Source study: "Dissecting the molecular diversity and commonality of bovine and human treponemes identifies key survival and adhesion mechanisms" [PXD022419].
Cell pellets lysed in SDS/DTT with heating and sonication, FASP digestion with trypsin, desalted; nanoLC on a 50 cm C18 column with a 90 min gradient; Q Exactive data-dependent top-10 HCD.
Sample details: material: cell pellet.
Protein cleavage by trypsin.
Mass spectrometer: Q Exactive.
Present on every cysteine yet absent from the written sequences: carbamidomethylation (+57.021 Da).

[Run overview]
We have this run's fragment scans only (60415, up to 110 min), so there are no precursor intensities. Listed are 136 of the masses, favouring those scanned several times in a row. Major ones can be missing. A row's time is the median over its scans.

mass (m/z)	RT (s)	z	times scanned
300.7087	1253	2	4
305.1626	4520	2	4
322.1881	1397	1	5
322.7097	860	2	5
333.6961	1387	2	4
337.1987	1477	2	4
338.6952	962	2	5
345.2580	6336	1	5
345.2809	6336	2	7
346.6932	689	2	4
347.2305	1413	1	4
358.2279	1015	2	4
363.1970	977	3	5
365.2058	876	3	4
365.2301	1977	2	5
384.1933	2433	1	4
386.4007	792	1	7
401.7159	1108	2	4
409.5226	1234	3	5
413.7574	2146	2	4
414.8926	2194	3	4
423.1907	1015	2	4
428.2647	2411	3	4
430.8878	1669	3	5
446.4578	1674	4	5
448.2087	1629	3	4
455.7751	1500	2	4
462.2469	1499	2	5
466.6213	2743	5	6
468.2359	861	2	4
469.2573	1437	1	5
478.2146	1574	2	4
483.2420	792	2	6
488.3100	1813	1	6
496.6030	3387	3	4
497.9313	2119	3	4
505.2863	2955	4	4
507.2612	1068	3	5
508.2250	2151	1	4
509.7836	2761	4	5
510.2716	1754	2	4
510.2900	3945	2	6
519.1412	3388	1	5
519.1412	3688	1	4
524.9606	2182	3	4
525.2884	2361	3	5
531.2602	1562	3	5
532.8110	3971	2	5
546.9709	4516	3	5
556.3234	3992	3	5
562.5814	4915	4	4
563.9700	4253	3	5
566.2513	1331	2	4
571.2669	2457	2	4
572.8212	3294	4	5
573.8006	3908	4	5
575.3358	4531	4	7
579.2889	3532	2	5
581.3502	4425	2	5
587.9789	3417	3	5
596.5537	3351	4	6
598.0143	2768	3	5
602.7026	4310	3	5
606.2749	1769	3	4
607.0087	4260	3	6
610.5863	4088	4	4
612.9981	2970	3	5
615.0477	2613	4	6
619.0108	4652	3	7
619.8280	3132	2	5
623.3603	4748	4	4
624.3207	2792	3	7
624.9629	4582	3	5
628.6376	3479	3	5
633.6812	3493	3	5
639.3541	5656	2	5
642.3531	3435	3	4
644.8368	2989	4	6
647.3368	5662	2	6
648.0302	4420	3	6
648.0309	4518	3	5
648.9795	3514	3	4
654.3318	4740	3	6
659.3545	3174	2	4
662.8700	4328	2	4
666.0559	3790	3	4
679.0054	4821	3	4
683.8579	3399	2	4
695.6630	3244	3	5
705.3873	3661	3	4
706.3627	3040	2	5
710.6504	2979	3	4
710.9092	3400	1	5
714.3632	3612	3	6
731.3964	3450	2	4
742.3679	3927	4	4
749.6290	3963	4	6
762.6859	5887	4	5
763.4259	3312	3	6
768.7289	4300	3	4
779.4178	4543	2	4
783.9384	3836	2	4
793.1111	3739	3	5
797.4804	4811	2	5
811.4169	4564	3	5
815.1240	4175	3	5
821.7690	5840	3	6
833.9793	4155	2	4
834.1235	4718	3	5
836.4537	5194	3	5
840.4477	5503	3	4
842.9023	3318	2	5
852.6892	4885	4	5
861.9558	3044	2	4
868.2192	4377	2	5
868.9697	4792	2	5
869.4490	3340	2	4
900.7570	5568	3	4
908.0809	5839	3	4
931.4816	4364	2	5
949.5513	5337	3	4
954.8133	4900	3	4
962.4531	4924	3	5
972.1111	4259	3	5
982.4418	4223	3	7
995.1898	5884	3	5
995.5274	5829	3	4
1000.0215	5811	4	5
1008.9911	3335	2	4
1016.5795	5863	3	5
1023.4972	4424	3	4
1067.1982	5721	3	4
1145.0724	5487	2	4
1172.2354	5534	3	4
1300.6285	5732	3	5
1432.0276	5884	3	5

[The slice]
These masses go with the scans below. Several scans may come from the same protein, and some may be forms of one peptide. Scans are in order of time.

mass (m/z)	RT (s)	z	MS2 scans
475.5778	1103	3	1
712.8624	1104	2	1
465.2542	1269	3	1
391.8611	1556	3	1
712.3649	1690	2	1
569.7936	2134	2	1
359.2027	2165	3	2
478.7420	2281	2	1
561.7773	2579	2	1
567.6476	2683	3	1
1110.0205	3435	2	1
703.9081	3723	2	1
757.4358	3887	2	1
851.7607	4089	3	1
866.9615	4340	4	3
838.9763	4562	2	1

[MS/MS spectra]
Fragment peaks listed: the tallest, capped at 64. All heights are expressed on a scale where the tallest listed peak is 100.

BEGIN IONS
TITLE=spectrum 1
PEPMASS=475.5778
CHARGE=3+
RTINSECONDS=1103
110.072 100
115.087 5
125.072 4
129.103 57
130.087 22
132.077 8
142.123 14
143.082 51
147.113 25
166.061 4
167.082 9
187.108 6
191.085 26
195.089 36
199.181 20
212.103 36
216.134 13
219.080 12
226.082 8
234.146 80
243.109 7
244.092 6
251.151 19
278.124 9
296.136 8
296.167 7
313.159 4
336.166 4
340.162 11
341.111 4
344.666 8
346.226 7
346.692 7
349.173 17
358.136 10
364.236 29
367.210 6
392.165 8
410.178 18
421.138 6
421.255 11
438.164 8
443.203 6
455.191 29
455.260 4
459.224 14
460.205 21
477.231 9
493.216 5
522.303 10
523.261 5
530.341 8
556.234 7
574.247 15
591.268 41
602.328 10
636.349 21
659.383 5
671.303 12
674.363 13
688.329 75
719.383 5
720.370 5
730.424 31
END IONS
Fragment matches:
147.113,y1
234.146,y2
349.173,y3
477.231,y4
591.268,y5
688.329,y6
344.666,y6++
364.236,b3
421.255,b4
522.303,b5
636.349,b6
129.103,y1-H2O
130.087,y1-NH3
216.134,y2-H2O
459.224,y4-H2O
460.205,y4-NH3
574.247,y5-NH3
671.303,y6-NH3
443.203,y8-H2O++
346.226,b3-H2O
719.383,b7-H2O
720.370,b7-NH3
199.181,a2
195.089,int HG
212.103,int PN
243.109,int NQ
244.092,int QD
251.151,int LH
278.124,int HGT-H2O
296.136,int HGT
340.162,int PNQ
358.136,int NQD
410.178,int HGTN
455.191,int PNQD
110.072,immonium H
Top candidate: LLHGTNTPNQDSK
Confidence: 99%
Runners-up: none in contention
Protein: ribose-phosphate diphosphokinase (prs, A0A0B7GTB7, Treponema phagedenis)

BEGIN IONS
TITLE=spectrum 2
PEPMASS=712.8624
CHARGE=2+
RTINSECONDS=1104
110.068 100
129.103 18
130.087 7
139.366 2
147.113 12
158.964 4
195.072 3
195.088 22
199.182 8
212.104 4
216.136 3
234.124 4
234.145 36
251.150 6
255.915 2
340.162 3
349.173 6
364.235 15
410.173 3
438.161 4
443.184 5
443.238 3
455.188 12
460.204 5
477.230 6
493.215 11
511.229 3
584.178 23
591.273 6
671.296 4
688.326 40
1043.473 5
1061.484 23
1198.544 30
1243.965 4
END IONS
Same neutral mass as scan 1, in a different charge state and at about the same time. The peaks in common include scan 1's b3, y1, y2, y3, y4, y5 and y6.
Fragment matches:
147.113,y1
234.145,y2
349.173,y3
477.230,y4
591.273,y5
688.326,y6
1061.484,y10
1198.544,y11
364.235,b3
129.103,y1-H2O
130.087,y1-NH3
216.136,y2-H2O
460.204,y4-NH3
671.296,y6-NH3
1043.473,y10-H2O
199.182,a2
195.088,int HG
212.104,int PN
251.150,int LH
340.162,int PNQ
455.188,int PNQD
Top candidate: LLHGTNTPNQDSK
Confidence: 99%
Runners-up: none in contention
Protein: ribose-phosphate diphosphokinase (prs, A0A0B7GTB7, Treponema phagedenis)

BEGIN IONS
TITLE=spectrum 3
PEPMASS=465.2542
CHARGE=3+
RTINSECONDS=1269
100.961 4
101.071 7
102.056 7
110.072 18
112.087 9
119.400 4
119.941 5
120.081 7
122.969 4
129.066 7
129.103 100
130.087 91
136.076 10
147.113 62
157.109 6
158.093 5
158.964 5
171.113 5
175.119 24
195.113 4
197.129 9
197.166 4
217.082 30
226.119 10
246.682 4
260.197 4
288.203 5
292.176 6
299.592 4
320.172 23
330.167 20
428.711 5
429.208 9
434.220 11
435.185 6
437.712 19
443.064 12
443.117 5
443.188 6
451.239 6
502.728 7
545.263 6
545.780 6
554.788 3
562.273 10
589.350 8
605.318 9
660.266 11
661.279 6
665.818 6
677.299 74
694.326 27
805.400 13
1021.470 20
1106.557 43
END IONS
Fragment matches:
147.113,y1
260.197,y2
589.350,y5
320.172,b2
434.220,b3
562.273,b4
677.299,b5
805.400,b6
1021.470,b8
129.103,y1-H2O
130.087,y1-NH3
660.266,b5-NH3
437.712,b7-H2O++
502.728,b8-NH3++
292.176,a2
217.082,int SE
330.167,int SEL
101.071,immonium Q
102.056,immonium E
112.087,immonium R-NH3
136.076,immonium Y
Top candidate: RYNQDKSELIK
Confidence: 99%
Runners-up: none in contention
Protein: ribose-phosphate diphosphokinase (prs, A0A0B7GTB7, Treponema phagedenis)

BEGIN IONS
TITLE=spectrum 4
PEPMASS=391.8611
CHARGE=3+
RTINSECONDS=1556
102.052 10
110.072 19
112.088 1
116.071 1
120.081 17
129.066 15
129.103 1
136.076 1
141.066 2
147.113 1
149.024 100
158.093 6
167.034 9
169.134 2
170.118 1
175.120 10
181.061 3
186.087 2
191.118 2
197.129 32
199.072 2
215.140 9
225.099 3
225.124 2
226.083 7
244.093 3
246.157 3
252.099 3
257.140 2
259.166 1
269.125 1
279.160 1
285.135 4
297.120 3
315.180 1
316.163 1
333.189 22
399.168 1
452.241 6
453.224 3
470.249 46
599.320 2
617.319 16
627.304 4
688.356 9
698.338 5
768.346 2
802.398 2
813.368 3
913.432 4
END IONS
Fragment matches:
175.120,y1
246.157,y2
333.189,y3
470.249,y4
617.319,y5
688.356,y6
802.398,y7
158.093,y1-NH3
315.180,y3-H2O
316.163,y3-NH3
452.241,y4-H2O
453.224,y4-NH3
913.432,y8-H2O
225.124,b2-H2O
215.140,a2
186.087,int NA
225.099,int HS
226.083,int EN-H2O
244.093,int EN
257.140,int FH-CO
285.135,int FH
110.072,immonium H
112.088,immonium R-NH3
120.081,immonium F
Top candidate: EIENAFHSAR
Confidence: 99%
Runners-up: none in contention
Protein: ribose-phosphate diphosphokinase (prs, A0A0B7GTB7, Treponema phagedenis)

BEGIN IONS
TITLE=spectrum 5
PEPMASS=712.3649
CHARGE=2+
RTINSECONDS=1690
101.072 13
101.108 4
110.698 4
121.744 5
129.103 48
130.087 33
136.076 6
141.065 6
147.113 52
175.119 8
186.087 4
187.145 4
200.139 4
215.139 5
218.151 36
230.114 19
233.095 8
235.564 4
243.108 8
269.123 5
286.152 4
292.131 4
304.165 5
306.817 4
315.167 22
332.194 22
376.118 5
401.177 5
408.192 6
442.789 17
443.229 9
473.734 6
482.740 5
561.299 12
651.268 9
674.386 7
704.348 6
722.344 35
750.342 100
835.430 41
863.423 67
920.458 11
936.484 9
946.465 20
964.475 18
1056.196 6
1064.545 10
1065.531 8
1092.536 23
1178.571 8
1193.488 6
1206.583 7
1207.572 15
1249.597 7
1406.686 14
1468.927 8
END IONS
Fragment matches:
147.113,y1
218.151,y2
332.194,y3
561.299,y5
674.386,y6
286.152,b2
401.177,b3
651.268,b5
750.342,b6
863.423,b7
964.475,b8
482.740,b8++
1092.536,b9
1206.583,b10
129.103,y1-H2O
130.087,y1-NH3
200.139,y2-H2O
315.167,y3-NH3
443.229,y4-NH3
269.123,b2-NH3
946.465,b8-H2O
473.734,b8-H2O++
722.344,a6
835.430,a7
936.484,a8
1064.545,a9
186.087,int NA
187.145,int IT-CO
215.139,int IT
230.114,int TQ
243.108,int QN
101.072,immonium Q
101.108,immonium K
136.076,immonium Y
Top candidate: ERDYSVITQNAK
Confidence: 99%
Runners-up: none in contention
Protein: ribose-phosphate diphosphokinase (prs, A0A0B7GTB7, Treponema phagedenis)

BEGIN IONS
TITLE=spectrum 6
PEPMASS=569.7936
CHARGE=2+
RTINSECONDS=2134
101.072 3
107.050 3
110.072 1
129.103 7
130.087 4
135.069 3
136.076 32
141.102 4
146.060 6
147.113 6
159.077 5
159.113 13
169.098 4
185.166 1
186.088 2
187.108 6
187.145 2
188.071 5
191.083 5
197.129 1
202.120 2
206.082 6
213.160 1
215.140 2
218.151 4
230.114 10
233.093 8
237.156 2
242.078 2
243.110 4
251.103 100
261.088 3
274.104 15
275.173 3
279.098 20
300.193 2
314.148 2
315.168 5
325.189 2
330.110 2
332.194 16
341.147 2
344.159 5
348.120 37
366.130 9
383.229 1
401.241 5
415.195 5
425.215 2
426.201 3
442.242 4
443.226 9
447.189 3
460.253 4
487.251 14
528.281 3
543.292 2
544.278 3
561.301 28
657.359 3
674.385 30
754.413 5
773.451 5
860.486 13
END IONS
Compared with scan 5, this peptide measures about 285.14 Da lighter. The peaks in common include that scan's y1, y2, y3, y5 and y6. Moved by the same mass: scan 5's b5 to 366.130 (b3 here).
Fragment matches:
147.113,y1
218.151,y2
332.194,y3
460.253,y4
561.301,y5
674.385,y6
773.451,y7
860.486,y8
279.098,b2
366.130,b3
129.103,y1-H2O
130.087,y1-NH3
315.168,y3-NH3
442.242,y4-H2O
443.226,y4-NH3
543.292,y5-H2O
544.278,y5-NH3
657.359,y6-NH3
261.088,b2-H2O
348.120,b3-H2O
447.189,b4-H2O
251.103,a2
159.113,int SV-CO
169.098,int SV-H2O
185.166,int VI-CO
186.088,int NA
187.108,int SV
187.145,int IT-CO
197.129,int IT-H2O
202.120,int TQ-CO
213.160,int VI
215.140,int IT
230.114,int TQ
243.110,int QN
300.193,int SVI
314.148,int QNA
344.159,int TQN
401.241,int SVIT
415.195,int TQNA
101.072,immonium Q
136.076,immonium Y
Top candidate: DYSVITQNAK
Confidence: 99%
Runners-up: none in contention
Protein: ribose-phosphate diphosphokinase (prs, A0A0B7GTB7, Treponema phagedenis)

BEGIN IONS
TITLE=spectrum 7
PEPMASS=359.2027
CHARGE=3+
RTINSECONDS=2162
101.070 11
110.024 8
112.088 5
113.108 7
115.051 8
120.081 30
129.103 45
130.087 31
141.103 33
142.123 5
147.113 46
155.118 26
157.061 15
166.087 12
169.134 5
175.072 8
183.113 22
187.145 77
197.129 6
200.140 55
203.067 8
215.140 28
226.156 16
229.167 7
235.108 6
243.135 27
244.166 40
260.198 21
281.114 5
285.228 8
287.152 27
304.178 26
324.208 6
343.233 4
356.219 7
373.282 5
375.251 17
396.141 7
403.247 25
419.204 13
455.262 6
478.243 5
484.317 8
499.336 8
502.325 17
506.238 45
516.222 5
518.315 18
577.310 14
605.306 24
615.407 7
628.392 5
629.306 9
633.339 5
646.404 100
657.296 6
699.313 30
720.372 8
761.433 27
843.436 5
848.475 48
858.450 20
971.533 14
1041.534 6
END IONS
Fragment matches:
147.113,y1
244.166,y2
343.233,y3
499.336,y4
646.404,y5
761.433,y6
129.103,y1-H2O
130.087,y1-NH3
226.156,y2-H2O
200.140,a2
403.247,int FRV
419.204,int DFR
506.238,int SDFR
112.088,immonium R-NH3
120.081,immonium F
Top candidate: NISDFRVPK
Confidence: 99%
Runners-up: none in contention
Protein: ribose-phosphate diphosphokinase (prs, A0A0B7GTB7, Treponema phagedenis)

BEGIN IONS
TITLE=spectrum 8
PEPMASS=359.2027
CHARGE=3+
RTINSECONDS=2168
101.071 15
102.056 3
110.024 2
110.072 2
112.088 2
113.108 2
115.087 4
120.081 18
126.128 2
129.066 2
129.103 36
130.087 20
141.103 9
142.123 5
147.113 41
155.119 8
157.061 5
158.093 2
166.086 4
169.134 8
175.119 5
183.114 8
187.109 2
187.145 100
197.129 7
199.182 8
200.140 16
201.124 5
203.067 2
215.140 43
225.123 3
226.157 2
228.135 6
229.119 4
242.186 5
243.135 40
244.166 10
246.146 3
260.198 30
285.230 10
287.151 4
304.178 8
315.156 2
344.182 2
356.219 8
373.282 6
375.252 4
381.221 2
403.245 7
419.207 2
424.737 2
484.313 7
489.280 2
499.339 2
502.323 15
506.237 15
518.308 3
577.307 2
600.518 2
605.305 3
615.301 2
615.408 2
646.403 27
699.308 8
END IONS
The same precursor as scan 7 and at about the same time. Shared peaks include that scan's y1, y2, y4 and y5.
Fragment matches:
147.113,y1
244.166,y2
499.339,y4
646.403,y5
381.221,y6++
424.737,y7++
228.135,b2
129.103,y1-H2O
130.087,y1-NH3
226.157,y2-H2O
200.140,a2
403.245,int FRV
419.207,int DFR
506.237,int SDFR
112.088,immonium R-NH3
120.081,immonium F
Top candidate: NISDFRVPK
Confidence: 99%
Runners-up: none in contention
Protein: ribose-phosphate diphosphokinase (prs, A0A0B7GTB7, Treponema phagedenis)

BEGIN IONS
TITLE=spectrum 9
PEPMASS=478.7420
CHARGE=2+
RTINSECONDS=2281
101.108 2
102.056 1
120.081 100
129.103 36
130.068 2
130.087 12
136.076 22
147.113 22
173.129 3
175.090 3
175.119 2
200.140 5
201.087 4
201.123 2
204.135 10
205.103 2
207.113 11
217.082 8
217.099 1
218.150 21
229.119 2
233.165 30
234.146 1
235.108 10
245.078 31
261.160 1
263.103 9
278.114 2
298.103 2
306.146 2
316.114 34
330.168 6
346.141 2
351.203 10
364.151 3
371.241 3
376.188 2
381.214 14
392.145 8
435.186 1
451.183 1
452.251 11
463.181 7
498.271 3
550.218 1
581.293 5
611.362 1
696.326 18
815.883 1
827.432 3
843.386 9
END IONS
Fragment matches:
147.113,y1
218.150,y2
381.214,y3
452.251,y4
581.293,y5
696.326,y6
843.386,y7
261.160,b2
376.188,b3
129.103,y1-H2O
130.087,y1-NH3
200.140,y2-H2O
201.123,y2-NH3
233.165,a2
201.087,int EA
207.113,int AY-CO
217.082,int DE-CO
235.108,int AY
245.078,int DE
263.103,int FD
298.103,int DEA-H2O
306.146,int AYA
316.114,int DEA
346.141,int EAY-H2O
364.151,int EAY
392.145,int FDE
435.186,int EAYA
463.181,int FDEA
101.108,immonium K
102.056,immonium E
120.081,immonium F
136.076,immonium Y
Top candidate: LFDEAYAK
Confidence: 99%
Runners-up: none in contention
Protein: ribose-phosphate diphosphokinase (prs, A0A0B7GTB7, Treponema phagedenis)

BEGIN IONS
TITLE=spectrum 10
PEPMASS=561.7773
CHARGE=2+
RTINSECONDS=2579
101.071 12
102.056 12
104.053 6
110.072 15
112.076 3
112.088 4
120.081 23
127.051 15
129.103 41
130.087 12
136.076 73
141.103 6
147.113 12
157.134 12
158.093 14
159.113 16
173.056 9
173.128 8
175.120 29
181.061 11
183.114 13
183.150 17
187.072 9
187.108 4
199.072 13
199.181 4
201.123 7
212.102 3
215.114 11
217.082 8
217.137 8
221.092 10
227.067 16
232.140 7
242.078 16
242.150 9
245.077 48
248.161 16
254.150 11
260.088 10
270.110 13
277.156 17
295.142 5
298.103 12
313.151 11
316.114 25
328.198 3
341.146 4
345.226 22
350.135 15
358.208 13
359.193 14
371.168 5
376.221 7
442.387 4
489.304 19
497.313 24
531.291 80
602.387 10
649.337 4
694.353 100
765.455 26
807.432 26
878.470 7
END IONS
Fragment matches:
175.120,y1
232.140,y2
345.226,y3
531.291,y5
694.353,y6
807.432,y7
878.470,y8
245.077,b2
316.114,b3
158.093,y1-NH3
215.114,y2-NH3
328.198,y3-NH3
227.067,b2-H2O
298.103,b3-H2O
102.056,a1
217.082,a2
187.072,int DA
221.092,int YG
277.156,int LY
350.135,int YGE
112.088,immonium R-NH3
136.076,immonium Y
Top candidate: EDALYGEIGR
Confidence: 99%
Runners-up: none in contention
Protein: Flagellar basal body-associated protein FliL (fliL, A0A0B7GYU7, Treponema phagedenis)
Another precursor seems to contribute: GDSVYLLQTK, 2+, precursor 562.31. Ions: y1 147.113, b2 173.056, y2 248.161, b3 260.088, y3 376.221, y4 489.304, y5 602.387, y6 765.455

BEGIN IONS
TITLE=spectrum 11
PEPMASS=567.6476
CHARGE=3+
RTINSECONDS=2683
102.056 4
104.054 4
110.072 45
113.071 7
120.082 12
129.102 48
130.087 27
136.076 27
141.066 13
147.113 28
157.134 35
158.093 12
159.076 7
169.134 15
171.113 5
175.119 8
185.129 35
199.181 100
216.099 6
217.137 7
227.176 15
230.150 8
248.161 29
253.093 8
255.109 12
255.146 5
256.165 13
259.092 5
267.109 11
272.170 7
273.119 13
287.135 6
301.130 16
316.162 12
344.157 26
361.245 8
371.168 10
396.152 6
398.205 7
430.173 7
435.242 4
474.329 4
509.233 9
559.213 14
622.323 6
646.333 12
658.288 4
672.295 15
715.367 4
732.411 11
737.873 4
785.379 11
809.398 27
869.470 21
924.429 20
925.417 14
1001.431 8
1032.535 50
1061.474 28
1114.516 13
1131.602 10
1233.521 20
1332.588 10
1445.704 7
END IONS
Fragment matches:
147.113,y1
248.161,y2
361.245,y3
474.329,y4
732.411,y6
869.470,y7
435.242,y7++
1032.535,y8
1131.602,y9
737.873,y13++
227.176,b2
129.102,y1-H2O
130.087,y1-NH3
230.150,y2-H2O
199.181,a2
255.109,int GTN-H2O
273.119,int GTN
287.135,int TNA
344.157,int GTNA
396.152,int HEE
430.173,int YHE
509.233,int HEEL
559.213,int YHEE
102.056,immonium E
110.072,immonium H
136.076,immonium Y
Top candidate: IIGTNAVYHEELLTK
Confidence: 99%
Runners-up: none in contention
Protein: ribose-phosphate diphosphokinase (prs, A0A0B7GTB7, Treponema phagedenis)
Another precursor seems to contribute: IAALVGDHDYTICPR, 3+, precursor 567.62. Ions: y1 175.119, b2 185.129, b3 256.165, y2 272.170, y5 646.333, y6 809.398, y7 924.429

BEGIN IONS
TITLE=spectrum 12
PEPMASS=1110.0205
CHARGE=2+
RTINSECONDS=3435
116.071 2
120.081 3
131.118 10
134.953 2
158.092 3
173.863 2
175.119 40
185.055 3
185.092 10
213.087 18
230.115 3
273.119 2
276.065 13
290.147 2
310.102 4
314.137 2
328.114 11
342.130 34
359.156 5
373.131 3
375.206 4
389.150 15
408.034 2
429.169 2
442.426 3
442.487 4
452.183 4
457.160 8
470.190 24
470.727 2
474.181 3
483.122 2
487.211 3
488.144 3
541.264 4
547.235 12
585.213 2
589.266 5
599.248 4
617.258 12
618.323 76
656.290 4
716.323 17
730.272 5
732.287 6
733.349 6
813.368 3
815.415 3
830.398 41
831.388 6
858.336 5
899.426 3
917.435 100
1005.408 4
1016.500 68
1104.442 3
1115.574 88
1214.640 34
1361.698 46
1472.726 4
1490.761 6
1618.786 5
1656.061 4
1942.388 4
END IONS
Fragment matches:
175.119,y1
290.147,y2
618.323,y6
733.349,y7
830.398,y8
917.435,y9
1016.500,y10
1115.574,y11
1214.640,y12
1361.698,y13
389.150,b3
730.272,b6
858.336,b7
1005.408,b8
158.092,y1-NH3
273.119,y2-NH3
716.323,y7-NH3
813.368,y8-NH3
899.426,y9-H2O
1472.726,y14-NH3
185.092,int SP
213.087,int DP
276.065,int CD
328.114,int DPD
342.130,int PDE
375.206,int QFV
457.160,int DPDE
470.190,int PDEQ
488.144,int CDPD
541.264,int PDSGAI
617.258,int PDEQF
120.081,immonium F
Top candidate: LCDPDEQFVVVSPDSGAIDR
Confidence: 99%
Runners-up: none in contention
Protein: ribose-phosphate diphosphokinase (prs, A0A0B7GTB7, Treponema phagedenis)

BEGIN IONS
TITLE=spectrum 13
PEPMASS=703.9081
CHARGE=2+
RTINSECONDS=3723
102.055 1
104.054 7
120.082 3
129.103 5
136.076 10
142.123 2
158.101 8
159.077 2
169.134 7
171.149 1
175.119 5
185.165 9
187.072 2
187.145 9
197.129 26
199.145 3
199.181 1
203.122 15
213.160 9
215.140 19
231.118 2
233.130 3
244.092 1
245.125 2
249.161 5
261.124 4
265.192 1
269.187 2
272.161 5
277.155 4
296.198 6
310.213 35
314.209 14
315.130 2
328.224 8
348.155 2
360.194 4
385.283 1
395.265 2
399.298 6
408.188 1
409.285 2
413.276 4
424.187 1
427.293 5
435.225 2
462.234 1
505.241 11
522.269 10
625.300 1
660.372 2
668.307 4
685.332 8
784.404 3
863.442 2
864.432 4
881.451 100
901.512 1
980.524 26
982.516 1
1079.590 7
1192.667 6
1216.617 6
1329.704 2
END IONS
Fragment matches:
175.119,y1
522.269,y4
685.332,y5
784.404,y6
881.451,y7
980.524,y8
1079.590,y9
1192.667,y10
215.140,b2
328.224,b3
427.293,b4
245.125,y2-NH3
408.188,y3-NH3
505.241,y4-NH3
668.307,y5-NH3
863.442,y7-H2O
864.432,y7-NH3
197.129,b2-H2O
310.213,b3-H2O
409.285,b4-H2O
187.145,a2
399.298,a4
171.149,int VV-CO
185.165,int LV-CO
199.145,int VV
213.160,int LV
233.130,int YP-CO
261.124,int YP
296.198,int VVP
314.209,int TLV
348.155,int PYS
360.194,int PVY
395.265,int VVPV
413.276,int TLVV
424.187,int YPY
136.076,immonium Y
Top candidate: ITLVVPVYPYSR
Confidence: 99%
Runners-up: none in contention
Protein: ribose-phosphate diphosphokinase (prs, A0A0B7GTB7, Treponema phagedenis)
Another precursor seems to contribute: MVSALYLIGEEAAVNEAAKK, 3+, precursor 703.04. Ions: b2 231.118, y6 660.372, y9 901.512, y12 1216.617, y13 1329.704

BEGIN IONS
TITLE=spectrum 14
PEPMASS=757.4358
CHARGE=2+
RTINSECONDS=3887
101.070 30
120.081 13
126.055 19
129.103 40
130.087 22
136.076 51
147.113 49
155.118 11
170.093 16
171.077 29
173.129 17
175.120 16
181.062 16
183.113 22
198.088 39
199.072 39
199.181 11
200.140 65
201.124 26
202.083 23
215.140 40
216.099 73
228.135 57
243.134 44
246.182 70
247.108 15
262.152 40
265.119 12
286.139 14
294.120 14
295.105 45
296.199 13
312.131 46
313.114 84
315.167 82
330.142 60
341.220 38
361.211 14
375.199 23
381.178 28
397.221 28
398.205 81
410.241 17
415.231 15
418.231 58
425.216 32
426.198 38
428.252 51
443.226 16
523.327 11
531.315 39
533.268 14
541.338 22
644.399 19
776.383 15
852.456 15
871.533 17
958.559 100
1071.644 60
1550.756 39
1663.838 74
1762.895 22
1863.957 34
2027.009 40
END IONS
Fragment matches:
147.113,y1
246.182,y2
361.211,y3
418.231,y4
531.315,y5
644.399,y6
871.533,y8
958.559,y9
1071.644,y10
216.099,b2
330.142,b3
443.226,b4
129.103,y1-H2O
130.087,y1-NH3
198.088,b2-H2O
199.072,b2-NH3
312.131,b3-H2O
313.114,b3-NH3
425.216,b4-H2O
426.198,b4-NH3
852.456,b8-H2O
101.070,a1
415.231,a4
173.129,int IS-CO
183.113,int IS-H2O
200.140,int NI-CO
201.124,int IS
202.083,int SN
228.135,int NI
286.139,int LGD
315.167,int SNI
341.220,int NII
428.252,int SNII
Top candidate: QSNIISINLLGDVK
Confidence: 99%
Runners-up: none in contention
Protein: ribose-phosphate diphosphokinase (prs, A0A0B7GTB7, Treponema phagedenis)

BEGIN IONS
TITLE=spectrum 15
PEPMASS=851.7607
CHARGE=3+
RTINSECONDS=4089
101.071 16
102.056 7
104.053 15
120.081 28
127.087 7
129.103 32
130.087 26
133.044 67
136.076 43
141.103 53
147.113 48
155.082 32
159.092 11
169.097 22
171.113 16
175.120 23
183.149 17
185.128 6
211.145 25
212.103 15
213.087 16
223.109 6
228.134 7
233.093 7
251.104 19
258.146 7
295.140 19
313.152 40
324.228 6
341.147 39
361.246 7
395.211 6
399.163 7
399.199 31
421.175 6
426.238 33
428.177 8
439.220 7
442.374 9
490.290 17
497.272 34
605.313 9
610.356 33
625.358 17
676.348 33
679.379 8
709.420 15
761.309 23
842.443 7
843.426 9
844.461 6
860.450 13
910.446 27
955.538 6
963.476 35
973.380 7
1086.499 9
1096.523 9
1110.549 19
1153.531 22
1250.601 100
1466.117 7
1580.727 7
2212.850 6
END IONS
Fragment matches:
147.113,y1
361.246,y3
490.290,y4
605.313,y5
676.348,y6
910.446,y8
1096.523,y10
1153.531,y11
1250.601,y12
1580.727,y15
251.104,b2
860.450,b8
129.103,y1-H2O
130.087,y1-NH3
233.093,b2-H2O
842.443,b8-H2O
843.426,b8-NH3
955.538,b9-H2O
223.109,a2
212.103,int PGG
295.140,int PTN-H2O
313.152,int PTN
341.147,int PGGE
421.175,int GESF
426.238,int IPTN
428.177,int PGGES
497.272,int PTNLA
610.356,int PTNLAI
102.056,immonium E
120.081,immonium F
133.044,immonium C(cam)
136.076,immonium Y
Top candidate: YSIPTNLAIVACPGGESFADETIK
Confidence: 99%
Runners-up: none in contention
Protein: ribose-phosphate diphosphokinase (prs, A0A0B7GTB7, Treponema phagedenis)

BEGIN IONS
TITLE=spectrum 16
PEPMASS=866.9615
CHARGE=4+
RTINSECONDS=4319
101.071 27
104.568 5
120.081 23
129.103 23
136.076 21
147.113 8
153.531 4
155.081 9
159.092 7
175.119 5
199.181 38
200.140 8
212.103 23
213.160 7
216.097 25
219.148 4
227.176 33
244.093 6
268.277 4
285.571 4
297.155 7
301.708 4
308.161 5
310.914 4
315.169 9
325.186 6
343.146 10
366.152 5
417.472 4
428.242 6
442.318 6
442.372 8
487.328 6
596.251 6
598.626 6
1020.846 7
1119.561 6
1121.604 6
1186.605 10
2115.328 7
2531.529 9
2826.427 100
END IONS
Fragment matches: no ion series assigned
Top candidate: not identified

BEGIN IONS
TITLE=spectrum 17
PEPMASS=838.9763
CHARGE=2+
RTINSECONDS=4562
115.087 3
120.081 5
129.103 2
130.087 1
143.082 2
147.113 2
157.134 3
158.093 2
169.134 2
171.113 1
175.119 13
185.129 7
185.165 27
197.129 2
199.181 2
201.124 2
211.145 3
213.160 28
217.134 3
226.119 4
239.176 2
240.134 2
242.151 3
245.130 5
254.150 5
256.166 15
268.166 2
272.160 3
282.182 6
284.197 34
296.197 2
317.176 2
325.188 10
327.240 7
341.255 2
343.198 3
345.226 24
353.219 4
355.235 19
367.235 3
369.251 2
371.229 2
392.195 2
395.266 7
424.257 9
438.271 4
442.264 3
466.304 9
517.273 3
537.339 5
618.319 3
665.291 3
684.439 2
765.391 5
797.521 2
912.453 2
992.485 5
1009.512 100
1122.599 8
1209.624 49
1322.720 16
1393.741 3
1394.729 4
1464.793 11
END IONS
Fragment matches:
175.119,y1
345.226,y3
517.273,y5
618.319,y6
765.391,y7
912.453,y8
1009.512,y9
1122.599,y10
1209.624,y11
1322.720,y12
1393.741,y13
1464.793,y14
213.160,b2
284.197,b3
355.235,b4
158.093,y1-NH3
992.485,y9-NH3
537.339,b6-H2O
185.165,a2
327.240,a4
115.087,int AA-CO
143.082,int AA
157.134,int IA-CO
171.113,int AV
185.129,int IA
201.124,int IS
211.145,int LP
217.134,int PF-CO
245.130,int PF
254.150,int AIS-H2O
256.166,int IAA
272.160,int AIS
343.198,int AAIS
369.251,int IAAI
392.195,int PFF
665.291,int PFFTGD
120.081,immonium F
Top candidate: VIAAISLPFFTGDAVR
Confidence: 99%
Runners-up: none in contention
Protein: ribose-phosphate diphosphokinase (prs, A0A0B7GTB7, Treponema phagedenis)

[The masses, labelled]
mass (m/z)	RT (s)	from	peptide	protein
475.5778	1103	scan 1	LLHGTNTPNQDSK	prs
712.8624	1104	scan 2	LLHGTNTPNQDSK	prs
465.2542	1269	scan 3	RYNQDKSELIK	prs
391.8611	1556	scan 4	EIENAFHSAR	prs
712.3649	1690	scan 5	ERDYSVITQNAK	prs
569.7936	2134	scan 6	DYSVITQNAK	prs
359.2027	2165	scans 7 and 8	NISDFRVPK	prs
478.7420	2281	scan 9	LFDEAYAK	prs
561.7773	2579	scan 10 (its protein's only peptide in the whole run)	EDALYGEIGR	fliL (rests on one peptide)
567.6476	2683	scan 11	IIGTNAVYHEELLTK	prs
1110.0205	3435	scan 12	LCDPDEQFVVVSPDSGAIDR	prs
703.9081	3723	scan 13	ITLVVPVYPYSR	prs
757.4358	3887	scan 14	QSNIISINLLGDVK	prs
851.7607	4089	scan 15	YSIPTNLAIVACPGGESFADETIK	prs
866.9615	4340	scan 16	not assigned	-
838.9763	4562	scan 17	VIAAISLPFFTGDAVR	prs

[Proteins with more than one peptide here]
- Scans 1, 2, 3, 4, 5, 6, 7, 8, 9, 11, 12, 13, 14, 15 and 17: 13 peptides of ribose-phosphate diphosphokinase (prs, A0A0B7GTB7, Treponema phagedenis). These scans cover residues 3-26, 46-56, 74-82, 157-168, 204-213, 233-252, 270-295, 327-350, 356-370 and 408-420 of its 426 residues.